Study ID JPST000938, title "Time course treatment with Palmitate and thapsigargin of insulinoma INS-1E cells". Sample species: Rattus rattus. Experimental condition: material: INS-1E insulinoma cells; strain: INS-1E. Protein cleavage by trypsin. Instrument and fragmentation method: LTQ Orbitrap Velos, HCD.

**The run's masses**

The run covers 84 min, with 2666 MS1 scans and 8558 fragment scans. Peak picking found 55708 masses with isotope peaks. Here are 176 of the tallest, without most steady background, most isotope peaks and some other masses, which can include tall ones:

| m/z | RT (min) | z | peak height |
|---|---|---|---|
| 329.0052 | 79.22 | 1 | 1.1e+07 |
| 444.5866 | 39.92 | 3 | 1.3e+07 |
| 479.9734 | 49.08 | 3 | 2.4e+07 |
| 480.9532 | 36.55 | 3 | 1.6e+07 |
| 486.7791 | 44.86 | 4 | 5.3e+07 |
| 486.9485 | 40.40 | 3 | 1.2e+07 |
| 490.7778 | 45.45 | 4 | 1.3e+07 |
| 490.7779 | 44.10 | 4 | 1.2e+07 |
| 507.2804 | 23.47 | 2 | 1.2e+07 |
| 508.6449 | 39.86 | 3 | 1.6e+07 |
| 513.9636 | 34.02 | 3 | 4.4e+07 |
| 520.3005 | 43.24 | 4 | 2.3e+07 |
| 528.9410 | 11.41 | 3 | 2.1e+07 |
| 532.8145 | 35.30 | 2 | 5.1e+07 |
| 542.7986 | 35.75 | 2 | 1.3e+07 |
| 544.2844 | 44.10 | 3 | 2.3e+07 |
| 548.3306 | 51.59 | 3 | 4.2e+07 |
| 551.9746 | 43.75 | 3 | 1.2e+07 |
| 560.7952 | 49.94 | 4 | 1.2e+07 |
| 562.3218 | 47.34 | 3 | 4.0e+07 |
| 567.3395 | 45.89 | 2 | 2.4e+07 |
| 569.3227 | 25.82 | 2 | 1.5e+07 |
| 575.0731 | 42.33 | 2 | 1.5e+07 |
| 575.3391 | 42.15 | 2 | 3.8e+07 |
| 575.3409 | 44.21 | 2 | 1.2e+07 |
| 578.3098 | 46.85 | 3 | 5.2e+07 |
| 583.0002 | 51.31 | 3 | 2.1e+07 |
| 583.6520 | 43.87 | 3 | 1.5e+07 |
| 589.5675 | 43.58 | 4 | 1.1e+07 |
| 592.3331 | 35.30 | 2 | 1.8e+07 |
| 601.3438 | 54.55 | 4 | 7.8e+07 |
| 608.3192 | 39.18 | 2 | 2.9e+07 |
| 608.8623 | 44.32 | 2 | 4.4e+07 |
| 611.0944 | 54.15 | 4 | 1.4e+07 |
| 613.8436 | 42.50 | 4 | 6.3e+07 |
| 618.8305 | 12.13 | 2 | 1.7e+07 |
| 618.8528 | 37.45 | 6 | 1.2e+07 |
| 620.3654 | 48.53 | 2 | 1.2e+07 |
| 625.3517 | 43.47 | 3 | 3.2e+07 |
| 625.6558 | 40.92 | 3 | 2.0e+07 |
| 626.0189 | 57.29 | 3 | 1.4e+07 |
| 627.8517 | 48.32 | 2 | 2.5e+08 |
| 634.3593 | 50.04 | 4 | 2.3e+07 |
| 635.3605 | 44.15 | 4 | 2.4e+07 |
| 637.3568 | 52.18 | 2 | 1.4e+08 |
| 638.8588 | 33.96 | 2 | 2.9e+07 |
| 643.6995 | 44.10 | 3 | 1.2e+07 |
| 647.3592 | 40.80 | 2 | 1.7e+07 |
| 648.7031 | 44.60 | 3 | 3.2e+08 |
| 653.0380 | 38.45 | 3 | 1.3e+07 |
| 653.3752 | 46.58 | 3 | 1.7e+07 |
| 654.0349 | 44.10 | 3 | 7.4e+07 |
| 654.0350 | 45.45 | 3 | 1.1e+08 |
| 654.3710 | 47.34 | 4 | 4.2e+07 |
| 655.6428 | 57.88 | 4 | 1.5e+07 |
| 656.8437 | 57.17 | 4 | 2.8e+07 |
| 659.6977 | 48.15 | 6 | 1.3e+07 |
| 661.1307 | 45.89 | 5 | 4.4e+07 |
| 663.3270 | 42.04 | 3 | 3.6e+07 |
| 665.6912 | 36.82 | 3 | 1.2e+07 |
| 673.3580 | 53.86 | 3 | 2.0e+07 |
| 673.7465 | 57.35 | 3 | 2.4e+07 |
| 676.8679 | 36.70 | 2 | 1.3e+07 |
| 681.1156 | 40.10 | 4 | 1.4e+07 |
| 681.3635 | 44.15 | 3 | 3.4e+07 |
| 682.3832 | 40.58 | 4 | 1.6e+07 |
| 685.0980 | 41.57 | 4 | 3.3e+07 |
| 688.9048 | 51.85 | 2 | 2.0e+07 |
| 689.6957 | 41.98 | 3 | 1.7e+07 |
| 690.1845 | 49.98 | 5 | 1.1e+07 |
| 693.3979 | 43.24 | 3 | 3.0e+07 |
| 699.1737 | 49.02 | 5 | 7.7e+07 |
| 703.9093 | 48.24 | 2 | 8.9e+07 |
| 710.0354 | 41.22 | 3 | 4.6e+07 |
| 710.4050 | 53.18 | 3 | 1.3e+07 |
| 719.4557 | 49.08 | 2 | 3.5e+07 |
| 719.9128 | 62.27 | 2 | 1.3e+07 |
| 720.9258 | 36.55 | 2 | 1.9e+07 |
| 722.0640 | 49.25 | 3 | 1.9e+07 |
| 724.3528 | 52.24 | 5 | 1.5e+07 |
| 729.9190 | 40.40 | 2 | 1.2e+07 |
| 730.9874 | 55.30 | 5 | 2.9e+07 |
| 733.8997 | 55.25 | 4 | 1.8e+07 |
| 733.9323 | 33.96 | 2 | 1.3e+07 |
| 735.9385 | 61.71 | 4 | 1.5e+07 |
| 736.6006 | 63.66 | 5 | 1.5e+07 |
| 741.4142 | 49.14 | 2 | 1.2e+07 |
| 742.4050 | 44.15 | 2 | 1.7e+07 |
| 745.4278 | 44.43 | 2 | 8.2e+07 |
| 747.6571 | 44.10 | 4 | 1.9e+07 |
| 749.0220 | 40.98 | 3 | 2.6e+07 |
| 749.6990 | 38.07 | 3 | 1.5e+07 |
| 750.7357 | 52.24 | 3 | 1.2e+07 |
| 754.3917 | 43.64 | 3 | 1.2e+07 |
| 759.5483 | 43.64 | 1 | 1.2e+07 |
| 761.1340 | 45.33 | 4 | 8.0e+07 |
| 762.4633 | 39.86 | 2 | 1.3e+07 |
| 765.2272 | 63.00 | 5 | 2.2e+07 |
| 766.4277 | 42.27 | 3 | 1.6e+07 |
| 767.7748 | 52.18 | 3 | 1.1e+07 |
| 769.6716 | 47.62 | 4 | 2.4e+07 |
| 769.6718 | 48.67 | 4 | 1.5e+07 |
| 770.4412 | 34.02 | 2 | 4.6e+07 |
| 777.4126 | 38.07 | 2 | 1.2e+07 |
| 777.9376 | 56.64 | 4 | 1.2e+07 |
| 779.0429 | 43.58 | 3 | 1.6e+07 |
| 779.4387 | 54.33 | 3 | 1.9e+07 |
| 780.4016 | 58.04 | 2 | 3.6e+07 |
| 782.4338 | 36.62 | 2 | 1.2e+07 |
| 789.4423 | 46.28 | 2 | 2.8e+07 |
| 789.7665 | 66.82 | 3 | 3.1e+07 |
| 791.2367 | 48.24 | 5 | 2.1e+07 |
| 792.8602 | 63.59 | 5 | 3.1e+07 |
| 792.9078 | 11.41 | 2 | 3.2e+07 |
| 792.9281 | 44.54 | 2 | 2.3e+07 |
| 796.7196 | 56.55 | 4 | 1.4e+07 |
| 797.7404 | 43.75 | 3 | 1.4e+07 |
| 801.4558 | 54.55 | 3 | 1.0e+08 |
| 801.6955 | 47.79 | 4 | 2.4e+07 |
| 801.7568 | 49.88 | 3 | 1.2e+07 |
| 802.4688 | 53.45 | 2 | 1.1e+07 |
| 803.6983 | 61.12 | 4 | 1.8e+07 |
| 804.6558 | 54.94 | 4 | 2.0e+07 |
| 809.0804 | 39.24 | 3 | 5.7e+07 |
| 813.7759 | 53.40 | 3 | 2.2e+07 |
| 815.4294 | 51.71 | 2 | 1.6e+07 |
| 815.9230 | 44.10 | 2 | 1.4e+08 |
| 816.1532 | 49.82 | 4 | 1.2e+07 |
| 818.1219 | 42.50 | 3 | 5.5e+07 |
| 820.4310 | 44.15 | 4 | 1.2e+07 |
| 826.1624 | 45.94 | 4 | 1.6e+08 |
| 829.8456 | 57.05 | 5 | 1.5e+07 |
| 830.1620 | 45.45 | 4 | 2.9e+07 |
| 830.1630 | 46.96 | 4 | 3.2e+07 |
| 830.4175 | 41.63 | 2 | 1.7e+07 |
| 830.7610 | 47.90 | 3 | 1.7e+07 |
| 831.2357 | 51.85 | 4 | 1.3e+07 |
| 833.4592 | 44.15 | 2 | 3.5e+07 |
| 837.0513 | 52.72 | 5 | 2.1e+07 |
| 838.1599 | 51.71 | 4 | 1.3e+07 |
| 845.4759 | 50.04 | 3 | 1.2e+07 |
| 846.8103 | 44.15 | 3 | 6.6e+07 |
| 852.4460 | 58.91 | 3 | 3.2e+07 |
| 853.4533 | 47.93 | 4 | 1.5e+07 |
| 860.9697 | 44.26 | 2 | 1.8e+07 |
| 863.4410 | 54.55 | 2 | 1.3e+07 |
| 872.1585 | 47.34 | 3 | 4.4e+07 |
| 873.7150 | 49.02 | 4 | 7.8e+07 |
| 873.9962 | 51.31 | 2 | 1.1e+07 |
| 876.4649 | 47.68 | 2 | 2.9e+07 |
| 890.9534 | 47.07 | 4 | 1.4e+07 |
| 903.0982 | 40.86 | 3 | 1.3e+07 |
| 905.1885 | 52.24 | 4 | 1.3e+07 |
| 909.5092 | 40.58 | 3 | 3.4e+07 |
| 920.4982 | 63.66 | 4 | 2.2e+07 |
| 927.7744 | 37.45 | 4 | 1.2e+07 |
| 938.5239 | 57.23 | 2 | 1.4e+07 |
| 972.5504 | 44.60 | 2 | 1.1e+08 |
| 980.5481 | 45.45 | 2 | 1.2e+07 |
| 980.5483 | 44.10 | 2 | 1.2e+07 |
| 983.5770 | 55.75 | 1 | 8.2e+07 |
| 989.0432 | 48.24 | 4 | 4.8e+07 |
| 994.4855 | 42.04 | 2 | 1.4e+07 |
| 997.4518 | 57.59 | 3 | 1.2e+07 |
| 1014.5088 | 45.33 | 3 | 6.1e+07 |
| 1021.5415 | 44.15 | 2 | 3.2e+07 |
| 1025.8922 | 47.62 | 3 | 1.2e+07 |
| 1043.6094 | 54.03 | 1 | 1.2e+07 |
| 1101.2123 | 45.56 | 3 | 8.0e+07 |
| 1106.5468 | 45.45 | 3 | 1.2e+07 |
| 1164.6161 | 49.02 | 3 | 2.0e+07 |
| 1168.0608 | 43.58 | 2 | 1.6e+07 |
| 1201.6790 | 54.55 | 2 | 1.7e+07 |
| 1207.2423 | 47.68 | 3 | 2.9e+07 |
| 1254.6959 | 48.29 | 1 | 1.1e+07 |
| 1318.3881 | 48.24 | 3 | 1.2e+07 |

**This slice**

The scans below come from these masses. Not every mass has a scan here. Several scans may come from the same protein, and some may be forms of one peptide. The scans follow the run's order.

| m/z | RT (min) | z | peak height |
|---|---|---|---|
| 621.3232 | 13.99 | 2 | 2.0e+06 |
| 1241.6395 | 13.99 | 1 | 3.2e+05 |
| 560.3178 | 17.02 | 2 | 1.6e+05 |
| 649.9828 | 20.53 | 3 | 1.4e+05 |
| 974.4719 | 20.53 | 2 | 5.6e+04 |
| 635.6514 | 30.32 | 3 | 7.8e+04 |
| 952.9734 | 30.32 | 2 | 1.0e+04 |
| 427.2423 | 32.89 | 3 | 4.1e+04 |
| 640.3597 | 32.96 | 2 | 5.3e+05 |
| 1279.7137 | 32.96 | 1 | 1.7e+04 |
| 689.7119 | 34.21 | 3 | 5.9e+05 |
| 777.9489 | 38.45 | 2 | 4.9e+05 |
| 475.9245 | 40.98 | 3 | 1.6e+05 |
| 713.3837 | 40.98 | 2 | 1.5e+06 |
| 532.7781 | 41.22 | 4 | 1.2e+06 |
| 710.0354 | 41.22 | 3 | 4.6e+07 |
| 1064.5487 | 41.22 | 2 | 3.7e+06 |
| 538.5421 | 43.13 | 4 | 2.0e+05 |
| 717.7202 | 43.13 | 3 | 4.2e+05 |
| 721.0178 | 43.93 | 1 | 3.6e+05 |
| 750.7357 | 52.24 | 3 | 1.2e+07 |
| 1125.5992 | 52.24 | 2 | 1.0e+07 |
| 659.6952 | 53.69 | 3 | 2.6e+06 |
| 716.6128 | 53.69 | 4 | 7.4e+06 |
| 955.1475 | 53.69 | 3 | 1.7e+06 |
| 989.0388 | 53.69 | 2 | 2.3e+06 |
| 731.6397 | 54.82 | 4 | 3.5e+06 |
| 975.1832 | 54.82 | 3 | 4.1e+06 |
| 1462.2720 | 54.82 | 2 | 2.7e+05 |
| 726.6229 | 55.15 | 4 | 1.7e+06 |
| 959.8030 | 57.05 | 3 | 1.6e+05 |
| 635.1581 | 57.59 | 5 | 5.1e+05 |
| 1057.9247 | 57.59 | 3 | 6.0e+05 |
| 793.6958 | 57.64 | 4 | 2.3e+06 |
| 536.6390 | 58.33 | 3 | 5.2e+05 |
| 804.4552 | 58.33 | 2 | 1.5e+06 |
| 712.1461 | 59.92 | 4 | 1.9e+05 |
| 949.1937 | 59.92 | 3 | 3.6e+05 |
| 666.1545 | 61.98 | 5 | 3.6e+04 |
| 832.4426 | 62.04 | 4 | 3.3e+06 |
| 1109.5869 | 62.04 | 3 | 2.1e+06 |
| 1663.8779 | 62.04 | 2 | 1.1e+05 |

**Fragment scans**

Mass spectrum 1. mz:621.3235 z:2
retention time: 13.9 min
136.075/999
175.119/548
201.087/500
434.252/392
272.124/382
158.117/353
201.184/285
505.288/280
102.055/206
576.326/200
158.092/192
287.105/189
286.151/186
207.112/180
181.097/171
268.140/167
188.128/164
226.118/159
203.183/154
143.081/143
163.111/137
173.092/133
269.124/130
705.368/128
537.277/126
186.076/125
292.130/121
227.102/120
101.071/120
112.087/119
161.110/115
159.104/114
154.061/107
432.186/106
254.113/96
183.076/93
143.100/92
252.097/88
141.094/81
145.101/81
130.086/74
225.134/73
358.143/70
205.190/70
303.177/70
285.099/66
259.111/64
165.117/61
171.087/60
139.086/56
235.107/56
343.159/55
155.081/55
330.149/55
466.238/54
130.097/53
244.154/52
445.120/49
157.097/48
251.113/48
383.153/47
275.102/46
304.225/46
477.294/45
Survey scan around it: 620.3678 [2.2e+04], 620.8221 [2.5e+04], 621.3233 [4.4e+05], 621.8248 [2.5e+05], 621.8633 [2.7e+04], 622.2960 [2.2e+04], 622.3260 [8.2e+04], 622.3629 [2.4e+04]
Sequence: (itraq8)-EAAEAYQR (very strong)
Peak labels:
136.075  imm(Y)
175.119  y1
434.252  b1
272.124  internal AAE
505.288  b2
102.055  imm(E)
576.326  b3
158.092  y1-NH3
286.151  y2-NH3
705.368  b4
537.277  y4
101.071  imm(Q)
112.087  imm(R-NH3)
254.113  internal AAE-H2O
303.177  y2
343.159  internal AAEA
466.238  y3
477.294  a2

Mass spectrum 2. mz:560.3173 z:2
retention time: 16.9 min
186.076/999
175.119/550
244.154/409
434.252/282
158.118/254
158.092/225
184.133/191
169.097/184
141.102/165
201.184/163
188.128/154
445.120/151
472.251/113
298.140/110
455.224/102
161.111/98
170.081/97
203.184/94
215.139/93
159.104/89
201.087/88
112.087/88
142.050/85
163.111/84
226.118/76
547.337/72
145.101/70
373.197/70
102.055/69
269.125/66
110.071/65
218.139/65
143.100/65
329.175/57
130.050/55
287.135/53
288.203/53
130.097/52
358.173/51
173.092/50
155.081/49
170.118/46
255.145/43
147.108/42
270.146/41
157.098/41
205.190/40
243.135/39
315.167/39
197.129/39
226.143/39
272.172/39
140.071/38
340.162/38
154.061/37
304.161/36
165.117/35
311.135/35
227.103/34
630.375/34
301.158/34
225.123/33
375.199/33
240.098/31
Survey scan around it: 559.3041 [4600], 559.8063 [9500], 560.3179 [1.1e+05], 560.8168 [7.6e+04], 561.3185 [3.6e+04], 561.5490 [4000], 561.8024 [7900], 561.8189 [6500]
Sequence: (itraq8)-ELTPAER (strong)
Peak labels:
175.119  y1
434.252  b1
158.092  y1-NH3
472.251  y4
298.140  internal PAE
455.224  y4-NH3
112.087  imm(R-NH3)
547.337  b2
102.055  imm(E)
287.135  y2-NH3
358.173  y3-NH3
270.146  internal TPA
304.161  y2
630.375  b3-H2O
375.199  y3

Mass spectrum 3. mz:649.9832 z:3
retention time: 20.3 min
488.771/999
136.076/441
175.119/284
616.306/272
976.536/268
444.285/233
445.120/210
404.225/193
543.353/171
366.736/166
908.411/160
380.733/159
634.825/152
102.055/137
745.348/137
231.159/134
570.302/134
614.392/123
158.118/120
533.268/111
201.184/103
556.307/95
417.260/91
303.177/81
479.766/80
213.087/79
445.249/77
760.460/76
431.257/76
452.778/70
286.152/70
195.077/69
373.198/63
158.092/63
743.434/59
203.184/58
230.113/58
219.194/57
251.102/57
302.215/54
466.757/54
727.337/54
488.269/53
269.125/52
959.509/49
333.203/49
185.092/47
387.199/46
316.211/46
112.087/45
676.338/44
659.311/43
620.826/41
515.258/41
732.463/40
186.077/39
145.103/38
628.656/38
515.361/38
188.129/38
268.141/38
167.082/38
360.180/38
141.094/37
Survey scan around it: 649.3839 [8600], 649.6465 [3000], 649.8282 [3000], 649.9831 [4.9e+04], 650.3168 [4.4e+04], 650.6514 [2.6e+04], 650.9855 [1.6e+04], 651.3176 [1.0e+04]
Sequence: (itraq8)-RVAETDYEM(ox)ETQR (very strong)
Peak labels:
488.771  b6++
136.076  imm(Y)
175.119  y1
616.306  y5-CH4SO
976.536  b6
404.225  y3
543.353  b2-NH3
908.411  y7-CH4SO
380.733  b4++
634.825  b8++
102.055  imm(E)
745.348  y6-CH4SO
231.159  b1++
570.302  b7++
614.392  b3-NH3
533.268  y4
303.177  y2
479.766  b6-H2O++
760.460  b4
431.257  b5++
286.152  y2-NH3
158.092  y1-NH3
743.434  b4-NH3
230.113  internal TQ
959.509  b6-NH3
387.199  y3-NH3
316.211  b3++
112.087  imm(R-NH3)
515.258  y4-H2O
732.463  a4
628.656  precursor-CH4SO+++

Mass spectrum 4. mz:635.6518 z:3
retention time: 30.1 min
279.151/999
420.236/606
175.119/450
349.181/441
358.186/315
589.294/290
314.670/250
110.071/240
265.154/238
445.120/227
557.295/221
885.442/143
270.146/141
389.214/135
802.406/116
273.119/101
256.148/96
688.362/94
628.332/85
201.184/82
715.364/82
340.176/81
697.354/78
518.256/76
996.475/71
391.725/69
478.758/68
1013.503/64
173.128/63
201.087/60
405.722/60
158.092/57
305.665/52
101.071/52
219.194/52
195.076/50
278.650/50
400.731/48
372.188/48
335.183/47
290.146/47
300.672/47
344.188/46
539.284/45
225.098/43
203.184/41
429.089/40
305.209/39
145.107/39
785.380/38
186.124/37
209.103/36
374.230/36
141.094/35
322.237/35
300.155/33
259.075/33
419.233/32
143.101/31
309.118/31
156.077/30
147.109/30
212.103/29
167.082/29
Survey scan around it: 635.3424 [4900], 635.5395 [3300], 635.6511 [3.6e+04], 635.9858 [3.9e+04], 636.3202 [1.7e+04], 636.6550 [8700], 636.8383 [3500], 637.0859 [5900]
Sequence: (itraq8)-DHASIQM(ox)NVAEVDR (very strong)
Peak labels:
279.151  b2++
420.236  b1
175.119  y1
349.181  b4-H2O++
358.186  b4++
589.294  y5
314.670  b3++
110.071  imm(H)
557.295  b2
885.442  y8-CH4SO
270.146  b2-H2O++
389.214  y3
802.406  y7
273.119  y2-NH3
688.362  y6
628.332  b3
715.364  b4
697.354  b4-H2O
518.256  y4
478.758  b6++
1013.503  y9-CH4SO
201.087  internal AE
405.722  b5-H2O++
158.092  y1-NH3
305.665  b3-H2O++
101.071  imm(Q)
372.188  y3-NH3
290.146  y2
539.284  b2-H2O
305.209  intact tag
785.380  y7-NH3
209.103  internal HA
300.155  internal VAE

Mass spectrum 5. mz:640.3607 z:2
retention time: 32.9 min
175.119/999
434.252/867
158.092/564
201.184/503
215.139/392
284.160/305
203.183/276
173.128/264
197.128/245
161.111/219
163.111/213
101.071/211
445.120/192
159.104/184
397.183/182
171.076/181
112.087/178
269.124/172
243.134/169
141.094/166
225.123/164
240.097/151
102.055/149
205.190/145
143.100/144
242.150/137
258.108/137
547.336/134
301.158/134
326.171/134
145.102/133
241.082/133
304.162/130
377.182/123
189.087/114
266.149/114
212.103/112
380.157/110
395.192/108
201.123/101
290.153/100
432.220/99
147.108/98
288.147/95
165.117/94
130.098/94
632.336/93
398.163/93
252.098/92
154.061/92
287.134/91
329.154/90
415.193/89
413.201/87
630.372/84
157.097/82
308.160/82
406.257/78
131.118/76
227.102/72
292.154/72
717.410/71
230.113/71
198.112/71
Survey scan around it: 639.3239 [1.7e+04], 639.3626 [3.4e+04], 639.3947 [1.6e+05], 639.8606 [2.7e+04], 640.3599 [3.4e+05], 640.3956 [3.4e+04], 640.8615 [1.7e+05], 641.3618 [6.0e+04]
Sequence: (itraq8)-EITSLQER (very strong)
Peak labels:
175.119  y1
434.252  b1
158.092  y1-NH3
101.071  imm(Q)
112.087  imm(R-NH3)
102.055  imm(E)
547.336  b2
304.162  y2
432.220  y3
632.336  y5
287.134  y2-NH3
415.193  y3-NH3
630.372  b3-H2O
308.160  y5-NH3++
406.257  a1
717.410  b4-H2O

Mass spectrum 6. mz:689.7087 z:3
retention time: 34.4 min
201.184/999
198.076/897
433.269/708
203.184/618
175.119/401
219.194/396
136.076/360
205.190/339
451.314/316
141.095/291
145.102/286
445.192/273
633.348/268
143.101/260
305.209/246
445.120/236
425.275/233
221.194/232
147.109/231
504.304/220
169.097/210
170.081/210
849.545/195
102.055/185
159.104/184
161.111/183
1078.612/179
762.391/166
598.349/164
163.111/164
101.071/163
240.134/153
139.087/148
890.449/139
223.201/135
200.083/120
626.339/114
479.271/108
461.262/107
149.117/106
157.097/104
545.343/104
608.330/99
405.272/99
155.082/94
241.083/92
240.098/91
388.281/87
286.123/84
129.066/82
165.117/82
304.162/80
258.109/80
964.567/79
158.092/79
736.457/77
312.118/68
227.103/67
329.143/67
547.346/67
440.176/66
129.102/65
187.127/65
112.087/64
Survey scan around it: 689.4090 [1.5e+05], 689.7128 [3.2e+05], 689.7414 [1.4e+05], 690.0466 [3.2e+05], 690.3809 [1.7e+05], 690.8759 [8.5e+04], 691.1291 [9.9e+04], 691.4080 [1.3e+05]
Sequence: (itraq8)-QAEEQVNDLK(itraq8)ER (strong)
Peak labels:
433.269  b1
175.119  y1
633.348  b3
305.209  intact tag
425.275  y4++
504.304  b2
849.545  y4
102.055  imm(E)
1078.612  y6
762.391  b4
101.071  imm(Q)
890.449  b5
405.272  a1
304.162  y2
964.567  y5
158.092  y1-NH3
736.457  y3
329.143  internal VND
112.087  imm(R-NH3)

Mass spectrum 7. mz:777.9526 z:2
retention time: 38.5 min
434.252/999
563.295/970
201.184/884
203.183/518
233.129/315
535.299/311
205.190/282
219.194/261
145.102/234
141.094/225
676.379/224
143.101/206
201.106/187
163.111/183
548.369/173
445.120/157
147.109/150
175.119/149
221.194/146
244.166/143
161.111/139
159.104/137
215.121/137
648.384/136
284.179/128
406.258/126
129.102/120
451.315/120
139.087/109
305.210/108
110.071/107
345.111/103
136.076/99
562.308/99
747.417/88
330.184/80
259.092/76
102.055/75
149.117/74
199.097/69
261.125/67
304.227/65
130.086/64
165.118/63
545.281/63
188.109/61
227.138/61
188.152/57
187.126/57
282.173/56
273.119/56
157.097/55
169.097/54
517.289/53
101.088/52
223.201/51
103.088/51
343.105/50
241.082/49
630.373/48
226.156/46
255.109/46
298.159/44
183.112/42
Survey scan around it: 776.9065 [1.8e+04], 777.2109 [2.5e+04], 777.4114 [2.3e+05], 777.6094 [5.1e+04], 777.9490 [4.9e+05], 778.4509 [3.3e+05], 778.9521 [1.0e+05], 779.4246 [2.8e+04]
Sequence: (itraq8)-EELAPYPK(itraq8) (very strong)
Peak labels:
434.252  b1
563.295  b2
535.299  a2
676.379  b3
548.369  y2
648.384  a3
406.258  a1
451.315  y1
305.210  intact tag
136.076  imm(Y)
747.417  b4
102.055  imm(E)
545.281  b2-H2O

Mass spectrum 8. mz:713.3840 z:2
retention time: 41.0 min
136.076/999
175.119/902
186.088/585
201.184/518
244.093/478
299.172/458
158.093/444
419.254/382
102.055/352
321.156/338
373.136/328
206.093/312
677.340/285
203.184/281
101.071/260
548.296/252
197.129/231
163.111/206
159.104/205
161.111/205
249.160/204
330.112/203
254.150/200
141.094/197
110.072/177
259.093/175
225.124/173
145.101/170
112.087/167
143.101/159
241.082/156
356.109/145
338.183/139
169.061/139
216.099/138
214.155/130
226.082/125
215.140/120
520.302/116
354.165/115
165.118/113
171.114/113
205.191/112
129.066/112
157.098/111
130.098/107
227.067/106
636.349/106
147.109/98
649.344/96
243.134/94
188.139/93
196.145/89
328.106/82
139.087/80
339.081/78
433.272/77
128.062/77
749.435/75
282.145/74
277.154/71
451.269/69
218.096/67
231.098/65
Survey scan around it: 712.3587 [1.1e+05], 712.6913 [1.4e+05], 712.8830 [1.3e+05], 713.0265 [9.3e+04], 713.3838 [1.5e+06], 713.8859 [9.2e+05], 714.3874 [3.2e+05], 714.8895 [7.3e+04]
Sequence: (itraq8)-NEELGQLYR (very strong)
Peak labels:
136.076  imm(Y)
175.119  y1
299.172  internal LGQ
158.093  y1-NH3
419.254  b1
102.055  imm(E)
321.156  y2-NH3
677.340  b3
101.071  imm(Q)
548.296  b2
112.087  imm(R-NH3)
338.183  y2
520.302  a2
636.349  y5
649.344  a3
749.435  y6
451.269  y3

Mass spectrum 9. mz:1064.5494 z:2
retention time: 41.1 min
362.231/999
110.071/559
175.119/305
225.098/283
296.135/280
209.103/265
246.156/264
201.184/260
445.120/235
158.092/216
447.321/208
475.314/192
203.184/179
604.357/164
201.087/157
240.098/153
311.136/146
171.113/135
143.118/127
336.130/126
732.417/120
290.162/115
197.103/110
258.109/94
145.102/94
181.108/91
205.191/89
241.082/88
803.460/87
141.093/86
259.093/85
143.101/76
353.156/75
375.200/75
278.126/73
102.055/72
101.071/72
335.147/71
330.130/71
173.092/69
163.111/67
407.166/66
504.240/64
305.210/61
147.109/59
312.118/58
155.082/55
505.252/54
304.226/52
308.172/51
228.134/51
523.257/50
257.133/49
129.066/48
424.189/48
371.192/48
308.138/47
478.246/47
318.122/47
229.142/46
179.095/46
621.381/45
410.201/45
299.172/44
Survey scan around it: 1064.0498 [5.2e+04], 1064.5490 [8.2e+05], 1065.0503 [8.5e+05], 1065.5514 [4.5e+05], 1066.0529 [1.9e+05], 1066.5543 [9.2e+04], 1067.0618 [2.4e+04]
Sequence: (itraq8)-GIEQAVQSHAVAEEEAR (very strong)
Peak labels:
362.231  b1
110.071  imm(H)
175.119  y1
296.135  internal SHA
246.156  y2
158.092  y1-NH3
447.321  a2
475.314  b2
604.357  b3
732.417  b4
803.460  b5
353.156  internal QSH
375.200  y3
278.126  internal SHA-H2O
102.055  imm(E)
101.071  imm(Q)
335.147  internal QSH-H2O
330.130  internal AEE
504.240  y4
305.210  intact tag
312.118  internal AEE-H2O
308.172  internal HAV
424.189  internal QSHA
371.192  internal IEQ
299.172  internal QAV

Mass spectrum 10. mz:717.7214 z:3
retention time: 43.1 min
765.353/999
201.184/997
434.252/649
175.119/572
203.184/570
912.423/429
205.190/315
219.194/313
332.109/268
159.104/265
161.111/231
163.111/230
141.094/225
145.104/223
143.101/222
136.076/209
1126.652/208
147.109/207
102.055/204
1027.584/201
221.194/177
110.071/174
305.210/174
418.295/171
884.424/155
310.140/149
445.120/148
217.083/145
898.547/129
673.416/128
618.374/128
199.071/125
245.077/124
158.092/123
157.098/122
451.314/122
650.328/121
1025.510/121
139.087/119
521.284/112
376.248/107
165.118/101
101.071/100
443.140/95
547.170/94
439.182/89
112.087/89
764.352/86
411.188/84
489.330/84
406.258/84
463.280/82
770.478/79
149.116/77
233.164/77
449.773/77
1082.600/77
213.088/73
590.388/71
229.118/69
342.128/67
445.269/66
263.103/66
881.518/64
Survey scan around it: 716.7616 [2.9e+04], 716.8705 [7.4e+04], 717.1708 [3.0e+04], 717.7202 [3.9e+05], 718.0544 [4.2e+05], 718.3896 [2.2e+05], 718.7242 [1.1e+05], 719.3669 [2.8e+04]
Sequence: (itraq8)-ESEDFIVEQYK(itraq8)R (very strong)
Peak labels:
765.353  b4
434.252  b1
175.119  y1
912.423  b5
332.109  internal SED
136.076  imm(Y)
1126.652  y6
102.055  imm(E)
1027.584  y5
305.210  intact tag
884.424  a5
898.547  y4
158.092  y1-NH3
650.328  b3
1025.510  b6
521.284  b2
101.071  imm(Q)
112.087  imm(R-NH3)
406.258  a1
770.478  y3
449.773  y4++
590.388  y2-NH3
881.518  y4-NH3

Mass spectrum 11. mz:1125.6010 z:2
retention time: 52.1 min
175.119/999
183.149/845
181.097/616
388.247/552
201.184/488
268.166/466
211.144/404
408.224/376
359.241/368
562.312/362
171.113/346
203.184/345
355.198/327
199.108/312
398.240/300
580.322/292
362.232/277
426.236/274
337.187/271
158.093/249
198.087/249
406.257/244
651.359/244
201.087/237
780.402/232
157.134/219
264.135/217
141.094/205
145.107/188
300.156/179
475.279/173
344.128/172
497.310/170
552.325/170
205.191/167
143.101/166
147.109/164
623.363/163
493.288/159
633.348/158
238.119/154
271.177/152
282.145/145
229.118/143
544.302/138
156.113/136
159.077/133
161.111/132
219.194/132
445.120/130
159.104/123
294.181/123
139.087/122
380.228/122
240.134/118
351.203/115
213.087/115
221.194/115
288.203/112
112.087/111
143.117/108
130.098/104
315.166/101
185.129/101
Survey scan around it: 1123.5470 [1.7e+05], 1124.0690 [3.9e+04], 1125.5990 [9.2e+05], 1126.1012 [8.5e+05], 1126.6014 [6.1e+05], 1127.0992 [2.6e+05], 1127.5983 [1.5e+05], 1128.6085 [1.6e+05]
Sequence: (itraq8)-TSSAEM(ox)PTIPLGSAVEAIR (strong)
Peak labels:
175.119  y1
268.166  internal PLG
359.241  y3
562.312  b3-H2O
355.198  internal PLGS
580.322  b3
426.236  internal PLGSA
158.093  y1-NH3
406.257  b1
651.359  b4
780.402  b5
300.156  internal AVE
475.279  b2-H2O
552.325  a3
623.363  a4
493.288  b2
633.348  b4-H2O
271.177  y2-NH3
282.145  internal AVE-H2O
288.203  y2
112.087  imm(R-NH3)
315.166  internal GSAV

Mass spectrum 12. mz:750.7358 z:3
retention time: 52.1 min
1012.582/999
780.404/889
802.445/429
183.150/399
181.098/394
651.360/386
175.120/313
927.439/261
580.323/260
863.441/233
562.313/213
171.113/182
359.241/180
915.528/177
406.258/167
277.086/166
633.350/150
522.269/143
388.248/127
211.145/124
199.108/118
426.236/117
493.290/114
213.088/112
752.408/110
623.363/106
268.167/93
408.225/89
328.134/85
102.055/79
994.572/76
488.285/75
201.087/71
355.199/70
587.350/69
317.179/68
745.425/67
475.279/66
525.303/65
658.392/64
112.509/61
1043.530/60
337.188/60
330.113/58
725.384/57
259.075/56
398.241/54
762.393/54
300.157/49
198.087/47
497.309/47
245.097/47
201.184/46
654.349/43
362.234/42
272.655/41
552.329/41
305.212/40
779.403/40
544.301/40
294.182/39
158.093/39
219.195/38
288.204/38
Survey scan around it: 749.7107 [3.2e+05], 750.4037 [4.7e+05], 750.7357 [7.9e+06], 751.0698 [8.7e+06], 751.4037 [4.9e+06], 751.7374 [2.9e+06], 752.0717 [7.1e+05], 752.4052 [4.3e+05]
The same neutral mass as scan 11, in a different charge state and at about the same time. Recurring here: that scan's b1, b2, b3, b4, b5, y1, y2 and y3.
Sequence: (itraq8)-TSSAEM(ox)PTIPLGSAVEAIR (very strong)
Peak labels:
1012.582  y10
780.404  b5
802.445  y8
183.150  internal IP-CO
181.098  internal PT-H2O
651.360  b4
175.120  y1
927.439  b6
580.323  b3
863.441  b6-CH4SO
562.313  b3-H2O
171.113  internal LG
359.241  y3
915.528  y9
406.258  b1
277.086  internal EM(ox)
633.350  b4-H2O
211.145  internal IP
199.108  internal PT
426.236  internal PLGSA
493.290  b2
752.408  a5
623.363  a4
268.167  internal PLG
102.055  imm(E)
994.572  y10-H2O
488.285  y4
201.087  internal AE
355.199  internal PLGS
587.350  y5
745.425  y7
475.279  b2-H2O
525.303  internal PLGSAV
658.392  y6
259.075  internal EM(ox)-H2O
762.393  b5-H2O
300.157  internal AVE
245.097  internal M(ox)P
552.329  a3
305.212  intact tag
294.182  y5++
158.093  y1-NH3
288.204  y2

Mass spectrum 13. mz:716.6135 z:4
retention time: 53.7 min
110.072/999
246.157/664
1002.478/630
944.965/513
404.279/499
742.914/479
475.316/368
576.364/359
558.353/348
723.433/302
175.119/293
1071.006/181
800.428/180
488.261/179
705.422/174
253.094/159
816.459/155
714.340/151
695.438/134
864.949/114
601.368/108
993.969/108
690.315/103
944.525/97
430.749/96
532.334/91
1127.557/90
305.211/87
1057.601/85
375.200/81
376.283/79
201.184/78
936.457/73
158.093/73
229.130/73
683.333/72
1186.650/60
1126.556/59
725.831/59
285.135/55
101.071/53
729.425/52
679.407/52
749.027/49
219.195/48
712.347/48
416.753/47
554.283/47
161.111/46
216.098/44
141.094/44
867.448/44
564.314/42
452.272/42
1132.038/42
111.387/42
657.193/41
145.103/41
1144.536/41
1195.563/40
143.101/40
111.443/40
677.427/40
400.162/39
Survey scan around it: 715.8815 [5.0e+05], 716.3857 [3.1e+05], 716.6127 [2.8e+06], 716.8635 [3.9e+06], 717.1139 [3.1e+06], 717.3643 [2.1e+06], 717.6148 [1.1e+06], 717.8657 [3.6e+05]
Sequence: (itraq8)-VATFHDC(cam)EDAARELQSQILEAR (very strong)
Peak labels:
110.072  imm(H)
246.157  y2
1002.478  y17++
944.965  y16++
404.279  b1
742.914  y13++
475.316  b2
576.364  b3
558.353  b3-H2O
723.433  b4
175.119  y1
1071.006  y18++
800.428  y14++
488.261  b6++
705.422  b4-H2O
253.094  internal HD
816.459  y7
714.340  y18+++
695.438  a4
864.949  y15++
601.368  y5
993.969  y17-NH3++
690.315  b9++
944.525  y8
430.749  b5++
305.211  intact tag
1057.601  y9
375.200  y3
376.283  a1
936.457  y16-NH3++
158.093  y1-NH3
229.130  y2-NH3
683.333  b15+++
1186.650  y10
725.831  b10++
285.135  internal FH
101.071  imm(Q)
729.425  y6
712.347  b16+++
216.098  internal QS
1132.038  b17++
1144.536  y19++
400.162  internal FHD

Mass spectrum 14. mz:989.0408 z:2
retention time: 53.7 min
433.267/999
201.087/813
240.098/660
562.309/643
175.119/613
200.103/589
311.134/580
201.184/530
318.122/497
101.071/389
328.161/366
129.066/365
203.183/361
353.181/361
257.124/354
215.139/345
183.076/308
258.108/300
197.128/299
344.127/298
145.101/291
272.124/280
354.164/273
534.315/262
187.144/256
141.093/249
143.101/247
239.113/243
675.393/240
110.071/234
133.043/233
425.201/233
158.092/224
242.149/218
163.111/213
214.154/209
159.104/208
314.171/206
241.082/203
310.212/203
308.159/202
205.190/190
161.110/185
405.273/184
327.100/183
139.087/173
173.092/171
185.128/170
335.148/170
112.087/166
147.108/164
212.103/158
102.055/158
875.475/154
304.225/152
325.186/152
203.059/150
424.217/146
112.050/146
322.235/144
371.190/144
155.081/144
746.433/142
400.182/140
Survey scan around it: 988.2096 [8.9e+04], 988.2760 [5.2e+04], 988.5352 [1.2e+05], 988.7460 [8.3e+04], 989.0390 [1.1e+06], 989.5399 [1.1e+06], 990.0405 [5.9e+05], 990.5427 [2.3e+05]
Sequence: (itraq8)-QEIAEAQQLITIC(cam)R (very strong)
Peak labels:
433.267  b1
562.309  b2
175.119  y1
318.122  y2-NH3
101.071  imm(Q)
328.161  internal AQQ
272.124  internal AEA
534.315  a2
675.393  b3
133.043  imm(C(cam))
158.092  y1-NH3
314.171  internal EIA
405.273  a1
335.148  y2
112.087  imm(R-NH3)
102.055  imm(E)
875.475  b5
746.433  b4
400.182  internal AEAQ

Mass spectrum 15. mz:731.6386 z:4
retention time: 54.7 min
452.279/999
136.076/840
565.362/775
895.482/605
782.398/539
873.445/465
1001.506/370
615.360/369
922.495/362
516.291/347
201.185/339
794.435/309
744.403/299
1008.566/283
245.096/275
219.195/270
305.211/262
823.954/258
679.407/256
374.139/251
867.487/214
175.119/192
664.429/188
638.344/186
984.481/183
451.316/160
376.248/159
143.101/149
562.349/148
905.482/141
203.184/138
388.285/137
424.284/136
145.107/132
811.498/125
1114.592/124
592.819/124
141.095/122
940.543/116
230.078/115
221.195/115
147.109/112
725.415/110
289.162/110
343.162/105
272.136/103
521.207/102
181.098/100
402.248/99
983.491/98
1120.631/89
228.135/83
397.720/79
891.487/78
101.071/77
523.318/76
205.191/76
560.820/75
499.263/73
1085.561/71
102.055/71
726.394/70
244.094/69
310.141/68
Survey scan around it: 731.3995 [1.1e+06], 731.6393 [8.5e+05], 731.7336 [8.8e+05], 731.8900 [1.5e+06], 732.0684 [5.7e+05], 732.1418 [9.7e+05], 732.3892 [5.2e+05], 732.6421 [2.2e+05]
Sequence: (itraq8)-FINDQYEK(itraq8)YLQEEVNINR (very strong)
Peak labels:
452.279  b1
136.076  imm(Y)
565.362  b2
873.445  y7
1001.506  y8
615.360  y5
922.495  b5
516.291  y4
794.435  b4
744.403  y6
305.211  intact tag
823.954  b8++
679.407  b3
175.119  y1
984.481  y8-NH3
562.349  internal EK(itraq8)
905.482  b9++
424.284  a1
1114.592  y9
230.078  internal ND
725.415  internal YEK(itraq8)
289.162  y2
343.162  internal IND
272.136  y2-NH3
521.207  internal NDQY
402.248  y3
983.491  y8-H2O
228.135  internal IN
101.071  imm(Q)
499.263  y4-NH3
1085.561  b6
102.055  imm(E)
726.394  y6-H2O
244.094  internal DQ

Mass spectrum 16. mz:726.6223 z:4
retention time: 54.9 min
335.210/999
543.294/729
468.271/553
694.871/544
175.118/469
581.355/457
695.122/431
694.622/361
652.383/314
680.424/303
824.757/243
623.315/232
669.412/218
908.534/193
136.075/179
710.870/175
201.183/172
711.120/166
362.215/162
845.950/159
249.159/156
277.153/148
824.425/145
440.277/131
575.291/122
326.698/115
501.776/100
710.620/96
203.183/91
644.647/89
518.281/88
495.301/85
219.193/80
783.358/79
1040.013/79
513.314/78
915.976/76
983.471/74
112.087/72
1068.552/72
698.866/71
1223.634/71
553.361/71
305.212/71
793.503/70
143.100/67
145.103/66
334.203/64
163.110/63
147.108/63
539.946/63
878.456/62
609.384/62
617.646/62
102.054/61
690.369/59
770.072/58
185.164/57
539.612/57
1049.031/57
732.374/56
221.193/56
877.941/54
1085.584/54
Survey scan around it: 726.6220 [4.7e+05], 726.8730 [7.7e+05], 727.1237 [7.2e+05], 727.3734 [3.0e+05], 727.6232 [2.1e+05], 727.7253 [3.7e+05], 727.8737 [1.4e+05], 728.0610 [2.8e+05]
Sequence: (itraq8)-YLVLDEADRM(ox)LDM(ox)GFEPQIRR (very strong)
Peak labels:
335.210  y5++
543.294  y9-CH4SO++
468.271  b1
175.118  y1
581.355  b2
652.383  y5-NH3
680.424  b3
669.412  y5
908.534  b5
136.075  imm(Y)
710.870  precursor-CH4SO++++ iso1
711.120  precursor-CH4SO++++ iso2
440.277  a1
575.291  y9++
326.698  y5-NH3++
501.776  y8++
710.620  precursor-CH4SO++++
495.301  internal PQIR
112.087  imm(R-NH3)
1223.634  b8
553.361  a2
305.212  intact tag
793.503  b4
878.456  b12++ iso1
102.054  imm(E)
690.369  b9++
877.941  b12++
1085.584  y9-CH4SO

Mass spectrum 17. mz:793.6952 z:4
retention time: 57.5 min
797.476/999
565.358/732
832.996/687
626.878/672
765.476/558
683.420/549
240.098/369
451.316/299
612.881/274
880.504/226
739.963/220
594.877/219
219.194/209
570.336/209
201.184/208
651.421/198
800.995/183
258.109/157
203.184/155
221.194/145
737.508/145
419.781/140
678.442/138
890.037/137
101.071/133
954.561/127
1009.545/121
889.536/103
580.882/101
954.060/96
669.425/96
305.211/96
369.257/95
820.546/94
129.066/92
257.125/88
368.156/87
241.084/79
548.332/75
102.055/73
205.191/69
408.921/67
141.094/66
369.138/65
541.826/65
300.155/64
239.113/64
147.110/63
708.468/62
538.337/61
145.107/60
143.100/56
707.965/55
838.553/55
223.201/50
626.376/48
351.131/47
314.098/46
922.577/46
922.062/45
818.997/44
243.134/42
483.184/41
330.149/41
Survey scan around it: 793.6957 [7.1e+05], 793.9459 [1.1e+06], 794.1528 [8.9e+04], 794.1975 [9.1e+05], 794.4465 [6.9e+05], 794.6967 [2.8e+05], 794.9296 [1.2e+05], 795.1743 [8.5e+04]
Sequence: (itraq8)-K(itraq8)TPM(ox)GIILDALEQQEDSINK(itraq8) (very strong)
Peak labels:
797.476  b9++
565.358  y2
832.996  b10++
626.878  b6++
765.476  y4
683.420  b7++
240.098  internal EQ-H2O
451.316  y1
880.504  y5
739.963  b8++
570.336  b5++
258.109  internal EQ
737.508  b1
419.781  b2++
678.442  y3
890.037  b11++ iso1
101.071  imm(Q)
954.561  b12++ iso1
1009.545  y6
889.536  b11++
954.060  b12++
305.211  intact tag
369.257  b1++
820.546  b2-H2O
257.125  internal QQ
548.332  y2-NH3
102.055  imm(E)
541.826  b4++
300.155  internal LDA
838.553  b2
243.134  internal LE

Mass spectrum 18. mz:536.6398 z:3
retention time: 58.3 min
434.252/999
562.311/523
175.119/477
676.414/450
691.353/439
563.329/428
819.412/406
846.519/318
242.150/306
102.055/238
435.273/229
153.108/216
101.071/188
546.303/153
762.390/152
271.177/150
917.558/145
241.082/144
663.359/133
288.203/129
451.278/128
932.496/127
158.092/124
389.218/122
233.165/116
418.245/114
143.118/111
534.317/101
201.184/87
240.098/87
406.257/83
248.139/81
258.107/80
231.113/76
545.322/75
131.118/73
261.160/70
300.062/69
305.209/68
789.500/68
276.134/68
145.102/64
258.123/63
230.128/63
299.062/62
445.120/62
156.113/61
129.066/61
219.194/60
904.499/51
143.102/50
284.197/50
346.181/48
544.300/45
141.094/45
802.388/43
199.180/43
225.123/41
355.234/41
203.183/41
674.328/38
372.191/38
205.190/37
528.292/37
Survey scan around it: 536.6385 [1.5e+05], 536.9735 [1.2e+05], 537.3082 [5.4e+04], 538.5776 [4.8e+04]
Sequence: (itraq8)-EQEAGLLQFLR (very strong)
Peak labels:
434.252  b1
562.311  b2
175.119  y1
676.414  y5
691.353  b3
563.329  y4
819.412  b5
846.519  y7
242.150  internal LQ
102.055  imm(E)
435.273  y3
101.071  imm(Q)
546.303  y4-NH3
762.390  b4
271.177  y2-NH3
917.558  y8
663.359  a3
288.203  y2
932.496  b6
158.092  y1-NH3
389.218  internal LQF
233.165  internal FL-CO
418.245  y3-NH3
534.317  a2
240.098  internal QE-H2O
406.257  a1
248.139  internal QF-CO
258.107  internal QE
545.322  y4-H2O
261.160  internal FL
305.209  intact tag
789.500  y6
276.134  internal QF
129.066  internal AG
904.499  a6
284.197  internal GLL
544.300  b2-H2O
802.388  b5-NH3
355.234  internal LLQ
674.328  b3-NH3

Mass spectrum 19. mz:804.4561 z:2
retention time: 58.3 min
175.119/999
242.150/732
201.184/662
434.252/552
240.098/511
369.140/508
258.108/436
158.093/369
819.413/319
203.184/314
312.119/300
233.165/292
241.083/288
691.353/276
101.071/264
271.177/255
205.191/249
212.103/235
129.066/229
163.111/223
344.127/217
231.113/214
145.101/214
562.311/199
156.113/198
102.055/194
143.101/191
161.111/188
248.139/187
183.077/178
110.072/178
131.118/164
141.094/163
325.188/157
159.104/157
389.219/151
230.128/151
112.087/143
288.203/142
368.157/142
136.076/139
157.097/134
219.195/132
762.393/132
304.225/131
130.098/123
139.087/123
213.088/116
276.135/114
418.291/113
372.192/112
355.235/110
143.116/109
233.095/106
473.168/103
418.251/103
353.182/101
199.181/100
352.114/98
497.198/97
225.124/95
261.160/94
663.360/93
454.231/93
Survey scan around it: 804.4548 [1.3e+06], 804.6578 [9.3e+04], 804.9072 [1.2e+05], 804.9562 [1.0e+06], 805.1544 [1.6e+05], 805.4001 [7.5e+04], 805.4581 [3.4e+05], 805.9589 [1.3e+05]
The same neutral mass as scan 18, at another charge and at about the same time. Shared peaks include that scan's b1, b2, b3, b4, b5, y1 and y2.
Sequence: (itraq8)-EQEAGLLQFLR (very strong)
Peak labels:
175.119  y1
242.150  internal AGL
434.252  b1
240.098  internal EAG-H2O
258.108  internal EAG
158.093  y1-NH3
819.413  b5
691.353  b3
101.071  imm(Q)
271.177  y2-NH3
562.311  b2
102.055  imm(E)
389.219  internal LQF
112.087  imm(R-NH3)
288.203  y2
762.393  b4
355.235  internal LLQ
418.251  y3-NH3
663.360  a3

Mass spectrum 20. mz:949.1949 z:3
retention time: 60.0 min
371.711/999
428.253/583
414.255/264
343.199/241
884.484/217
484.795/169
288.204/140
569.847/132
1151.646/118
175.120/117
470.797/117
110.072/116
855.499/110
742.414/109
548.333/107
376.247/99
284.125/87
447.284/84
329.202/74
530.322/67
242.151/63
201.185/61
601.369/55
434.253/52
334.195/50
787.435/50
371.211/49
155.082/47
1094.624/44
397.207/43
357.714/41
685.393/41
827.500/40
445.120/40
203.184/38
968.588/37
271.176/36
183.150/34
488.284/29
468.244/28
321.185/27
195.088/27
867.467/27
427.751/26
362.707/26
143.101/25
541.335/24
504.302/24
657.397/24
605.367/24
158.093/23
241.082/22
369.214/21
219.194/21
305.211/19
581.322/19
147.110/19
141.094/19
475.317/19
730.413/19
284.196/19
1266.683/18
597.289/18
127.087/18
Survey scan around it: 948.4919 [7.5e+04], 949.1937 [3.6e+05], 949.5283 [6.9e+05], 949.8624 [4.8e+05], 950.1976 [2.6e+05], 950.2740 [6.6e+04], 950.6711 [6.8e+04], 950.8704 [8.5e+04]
Sequence: (itraq8)-AATHGLILGALQEDGPLPGELAELR (very strong)
Peak labels:
371.711  b5++
428.253  b6++
343.199  b4++
884.484  y8
484.795  b7++
288.204  y2
569.847  b9++
1151.646  y11
175.120  y1
110.072  imm(H)
855.499  b6
742.414  b5
548.333  b3
376.247  b1
284.125  internal PGE
447.284  b2
530.322  b3-H2O
242.151  internal LQ
601.369  y5
334.195  b4-H2O++
787.435  y7
155.082  internal GP
1094.624  y10
397.207  internal LPGE
685.393  b4
827.500  a6
968.588  b7
271.176  y2-NH3
488.284  y4
468.244  internal PGELA
195.088  internal HG
867.467  y8-NH3
362.707  b5-H2O++
541.335  b8++
657.397  a4
605.367  b10++
158.093  y1-NH3
305.211  intact tag
730.413  y6
284.196  internal GLI
1266.683  y12
597.289  internal PGELAE
127.087  internal GP-CO

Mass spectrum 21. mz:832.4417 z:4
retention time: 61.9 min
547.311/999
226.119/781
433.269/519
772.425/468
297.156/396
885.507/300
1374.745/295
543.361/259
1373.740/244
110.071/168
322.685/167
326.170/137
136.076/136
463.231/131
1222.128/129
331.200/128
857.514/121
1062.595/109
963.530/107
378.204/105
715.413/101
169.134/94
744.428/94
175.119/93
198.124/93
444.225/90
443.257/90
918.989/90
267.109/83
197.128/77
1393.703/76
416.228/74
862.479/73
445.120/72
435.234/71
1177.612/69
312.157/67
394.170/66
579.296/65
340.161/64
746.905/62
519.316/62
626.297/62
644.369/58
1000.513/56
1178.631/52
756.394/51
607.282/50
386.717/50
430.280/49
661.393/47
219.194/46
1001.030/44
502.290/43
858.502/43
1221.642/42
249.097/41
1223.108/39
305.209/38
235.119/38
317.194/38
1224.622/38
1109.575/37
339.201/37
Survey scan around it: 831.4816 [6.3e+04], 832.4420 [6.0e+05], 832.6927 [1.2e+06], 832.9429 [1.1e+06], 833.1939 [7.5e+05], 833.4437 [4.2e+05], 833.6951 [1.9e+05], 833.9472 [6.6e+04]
Sequence: (itraq8)-QNPQLPQAFYPVEHPVDVTFGDILAAR (very strong)
Peak labels:
547.311  b2
226.119  internal PQ
433.269  b1
772.425  b4
297.156  internal PQA
885.507  b5
1374.745  y13 iso1
543.361  y5
1373.740  y13
110.071  imm(H)
326.170  internal PVE
136.076  imm(Y)
463.231  internal PVEH
857.514  a5
1062.595  y10
963.530  y9
715.413  y7
169.134  internal PV-CO
744.428  a4
175.119  y1
198.124  internal PQ-CO
444.225  internal PQAF
267.109  internal EH
197.128  internal PV
862.479  y8
1177.612  y11
312.157  internal PVD
340.161  internal NPQ
746.905  y14-H2O++
519.316  a2
644.369  b3
1178.631  y11 iso1
607.282  internal PQAFY
430.280  y4
1221.642  y22++
249.097  internal EH-H2O
305.209  intact tag
235.119  internal HP
317.194  y3
1224.622  b19-NH3++
1109.575  precursor+++
339.201  internal PQL

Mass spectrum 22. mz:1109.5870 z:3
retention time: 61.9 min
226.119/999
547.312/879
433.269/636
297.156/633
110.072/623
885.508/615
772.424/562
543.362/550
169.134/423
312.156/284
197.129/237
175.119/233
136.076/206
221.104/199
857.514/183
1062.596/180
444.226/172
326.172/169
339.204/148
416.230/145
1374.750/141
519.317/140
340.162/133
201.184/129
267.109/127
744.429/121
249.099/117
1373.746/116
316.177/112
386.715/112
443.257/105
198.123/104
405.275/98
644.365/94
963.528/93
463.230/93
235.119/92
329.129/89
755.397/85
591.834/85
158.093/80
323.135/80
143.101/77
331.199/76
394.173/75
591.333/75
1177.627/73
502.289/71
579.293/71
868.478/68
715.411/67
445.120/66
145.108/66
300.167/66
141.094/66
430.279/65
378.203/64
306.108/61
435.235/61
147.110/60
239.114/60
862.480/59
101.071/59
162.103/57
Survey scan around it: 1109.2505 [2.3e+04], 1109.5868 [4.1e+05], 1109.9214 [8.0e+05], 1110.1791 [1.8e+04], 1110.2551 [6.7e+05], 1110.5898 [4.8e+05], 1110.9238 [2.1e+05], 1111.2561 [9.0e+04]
The same neutral mass as scan 21, at another charge and at about the same time. Shared peaks include scan 21's y4, y5, y7, y8, y9, y10, y11 and y13.
Sequence: (itraq8)-QNPQLPQAFYPVEHPVDVTFGDILAAR (very strong)
Peak labels:
226.119  internal PQ
547.312  b2
433.269  b1
297.156  internal PQA
110.072  imm(H)
885.508  b5
772.424  b4
543.362  y5
169.134  internal PV-CO
312.156  internal PVD
197.129  internal PV
175.119  y1
136.076  imm(Y)
857.514  a5
1062.596  y10
444.226  internal PQAF
326.172  internal PVE
339.204  internal PQL
1374.750  y13 iso1
519.317  a2
340.162  internal NPQ
267.109  internal EH
744.429  a4
249.099  internal EH-H2O
1373.746  y13
198.123  internal PQ-CO
405.275  a1
644.365  b3
963.528  y9
463.230  internal PVEH
235.119  internal HP
755.397  b4-NH3
158.093  y1-NH3
1177.627  y11
868.478  b5-NH3
715.411  y7
300.167  y3-NH3
430.279  y4
239.114  internal EH-CO
862.480  y8
101.071  imm(Q)

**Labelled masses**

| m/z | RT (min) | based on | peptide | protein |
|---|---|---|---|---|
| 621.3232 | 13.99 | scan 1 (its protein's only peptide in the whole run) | (itraq8)-EAAEAYQR | Skic3 (rests on one peptide) |
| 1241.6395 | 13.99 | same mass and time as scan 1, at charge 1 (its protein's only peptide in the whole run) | (itraq8)-EAAEAYQR | Skic3 (rests on one peptide) |
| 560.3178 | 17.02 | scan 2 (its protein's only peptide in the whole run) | (itraq8)-ELTPAER | Galt (rests on one peptide) |
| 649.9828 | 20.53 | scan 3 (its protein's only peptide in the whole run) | (itraq8)-RVAETDYEM(ox)ETQR | Nf1 (rests on one peptide) |
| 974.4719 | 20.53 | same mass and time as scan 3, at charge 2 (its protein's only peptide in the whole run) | (itraq8)-RVAETDYEM(ox)ETQR | Nf1 (rests on one peptide) |
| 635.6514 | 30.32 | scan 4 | (itraq8)-DHASIQM(ox)NVAEVDR | Rps21 |
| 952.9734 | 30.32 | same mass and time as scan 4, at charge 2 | (itraq8)-DHASIQM(ox)NVAEVDR | Rps21 |
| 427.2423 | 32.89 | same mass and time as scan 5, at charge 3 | (itraq8)-EITSLQER | Tpr |
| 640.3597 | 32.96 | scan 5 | (itraq8)-EITSLQER | Tpr |
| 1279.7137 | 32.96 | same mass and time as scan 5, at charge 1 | (itraq8)-EITSLQER | Tpr |
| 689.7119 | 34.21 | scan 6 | (itraq8)-QAEEQVNDLK(itraq8)ER | Tpr |
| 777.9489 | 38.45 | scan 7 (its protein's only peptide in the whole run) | (itraq8)-EELAPYPK(itraq8) | Pqbp1 (rests on one peptide) |
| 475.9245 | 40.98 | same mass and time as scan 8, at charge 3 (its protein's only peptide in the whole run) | (itraq8)-NEELGQLYR | Pnpo (rests on one peptide) |
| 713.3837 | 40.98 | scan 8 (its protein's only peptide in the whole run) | (itraq8)-NEELGQLYR | Pnpo (rests on one peptide) |
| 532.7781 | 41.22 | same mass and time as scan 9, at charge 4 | (itraq8)-GIEQAVQSHAVAEEEAR | Immt |
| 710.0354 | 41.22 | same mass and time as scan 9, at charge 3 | (itraq8)-GIEQAVQSHAVAEEEAR | Immt |
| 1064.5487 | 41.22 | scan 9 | (itraq8)-GIEQAVQSHAVAEEEAR | Immt |
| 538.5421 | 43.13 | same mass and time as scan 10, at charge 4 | (itraq8)-ESEDFIVEQYK(itraq8)R | Mcm6 |
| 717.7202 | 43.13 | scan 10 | (itraq8)-ESEDFIVEQYK(itraq8)R | Mcm6 |
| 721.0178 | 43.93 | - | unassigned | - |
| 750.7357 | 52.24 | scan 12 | (itraq8)-TSSAEM(ox)PTIPLGSAVEAIR | Immt |
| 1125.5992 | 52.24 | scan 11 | (itraq8)-TSSAEM(ox)PTIPLGSAVEAIR | Immt |
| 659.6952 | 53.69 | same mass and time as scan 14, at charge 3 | (itraq8)-QEIAEAQQLITIC(cam)R | Copa |
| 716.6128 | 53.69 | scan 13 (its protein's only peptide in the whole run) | (itraq8)-VATFHDC(cam)EDAARELQSQILEAR | Dpm3 (rests on one peptide) |
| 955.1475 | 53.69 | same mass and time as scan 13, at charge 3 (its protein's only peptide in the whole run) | (itraq8)-VATFHDC(cam)EDAARELQSQILEAR | Dpm3 (rests on one peptide) |
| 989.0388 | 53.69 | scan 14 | (itraq8)-QEIAEAQQLITIC(cam)R | Copa |
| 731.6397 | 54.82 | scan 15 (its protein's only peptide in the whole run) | (itraq8)-FINDQYEK(itraq8)YLQEEVNINR | Septin9 (rests on one peptide) |
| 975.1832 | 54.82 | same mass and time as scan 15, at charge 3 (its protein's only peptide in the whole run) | (itraq8)-FINDQYEK(itraq8)YLQEEVNINR | Septin9 (rests on one peptide) |
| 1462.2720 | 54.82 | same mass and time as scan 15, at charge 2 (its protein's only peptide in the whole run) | (itraq8)-FINDQYEK(itraq8)YLQEEVNINR | Septin9 (rests on one peptide) |
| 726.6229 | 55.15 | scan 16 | (itraq8)-YLVLDEADRM(ox)LDM(ox)GFEPQIRR | a variant or close relative of Ddx17 |
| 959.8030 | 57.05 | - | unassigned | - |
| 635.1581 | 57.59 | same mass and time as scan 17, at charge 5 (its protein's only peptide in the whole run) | (itraq8)-K(itraq8)TPM(ox)GIILDALEQQEDSINK(itraq8) | Arl6ip5 (rests on one peptide) |
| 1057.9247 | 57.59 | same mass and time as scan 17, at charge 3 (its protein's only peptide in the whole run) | (itraq8)-K(itraq8)TPM(ox)GIILDALEQQEDSINK(itraq8) | Arl6ip5 (rests on one peptide) |
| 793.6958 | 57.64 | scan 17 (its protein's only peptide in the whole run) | (itraq8)-K(itraq8)TPM(ox)GIILDALEQQEDSINK(itraq8) | Arl6ip5 (rests on one peptide) |
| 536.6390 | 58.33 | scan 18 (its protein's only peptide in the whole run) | (itraq8)-EQEAGLLQFLR | Hspbp1 (rests on one peptide) |
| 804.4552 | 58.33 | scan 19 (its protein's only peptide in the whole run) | (itraq8)-EQEAGLLQFLR | Hspbp1 (rests on one peptide) |
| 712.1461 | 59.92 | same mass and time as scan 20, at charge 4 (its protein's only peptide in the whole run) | (itraq8)-AATHGLILGALQEDGPLPGELAELR | Rusf1 (rests on one peptide) |
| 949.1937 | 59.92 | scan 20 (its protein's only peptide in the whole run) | (itraq8)-AATHGLILGALQEDGPLPGELAELR | Rusf1 (rests on one peptide) |
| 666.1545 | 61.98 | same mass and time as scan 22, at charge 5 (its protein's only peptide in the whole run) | (itraq8)-QNPQLPQAFYPVEHPVDVTFGDILAAR | Pam (rests on one peptide) |
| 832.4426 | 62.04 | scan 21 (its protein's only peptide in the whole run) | (itraq8)-QNPQLPQAFYPVEHPVDVTFGDILAAR | Pam (rests on one peptide) |
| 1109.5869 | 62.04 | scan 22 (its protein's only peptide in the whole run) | (itraq8)-QNPQLPQAFYPVEHPVDVTFGDILAAR | Pam (rests on one peptide) |
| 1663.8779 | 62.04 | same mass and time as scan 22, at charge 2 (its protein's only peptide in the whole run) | (itraq8)-QNPQLPQAFYPVEHPVDVTFGDILAAR | Pam (rests on one peptide) |

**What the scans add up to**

- Scans 5 and 6: 2 peptides of Nucleoprotein TPR (Tpr, F1MA98, Rattus norvegicus). These scans cover residues 738-745 and 943-954 of its 2360 residues.
- Scans 9, 11 and 12: 2 peptides of MICOS complex subunit Mic60 (Immt, Q3KR86, Rattus norvegicus). These scans cover residues 500-516 and 534-552 of its 609 residues.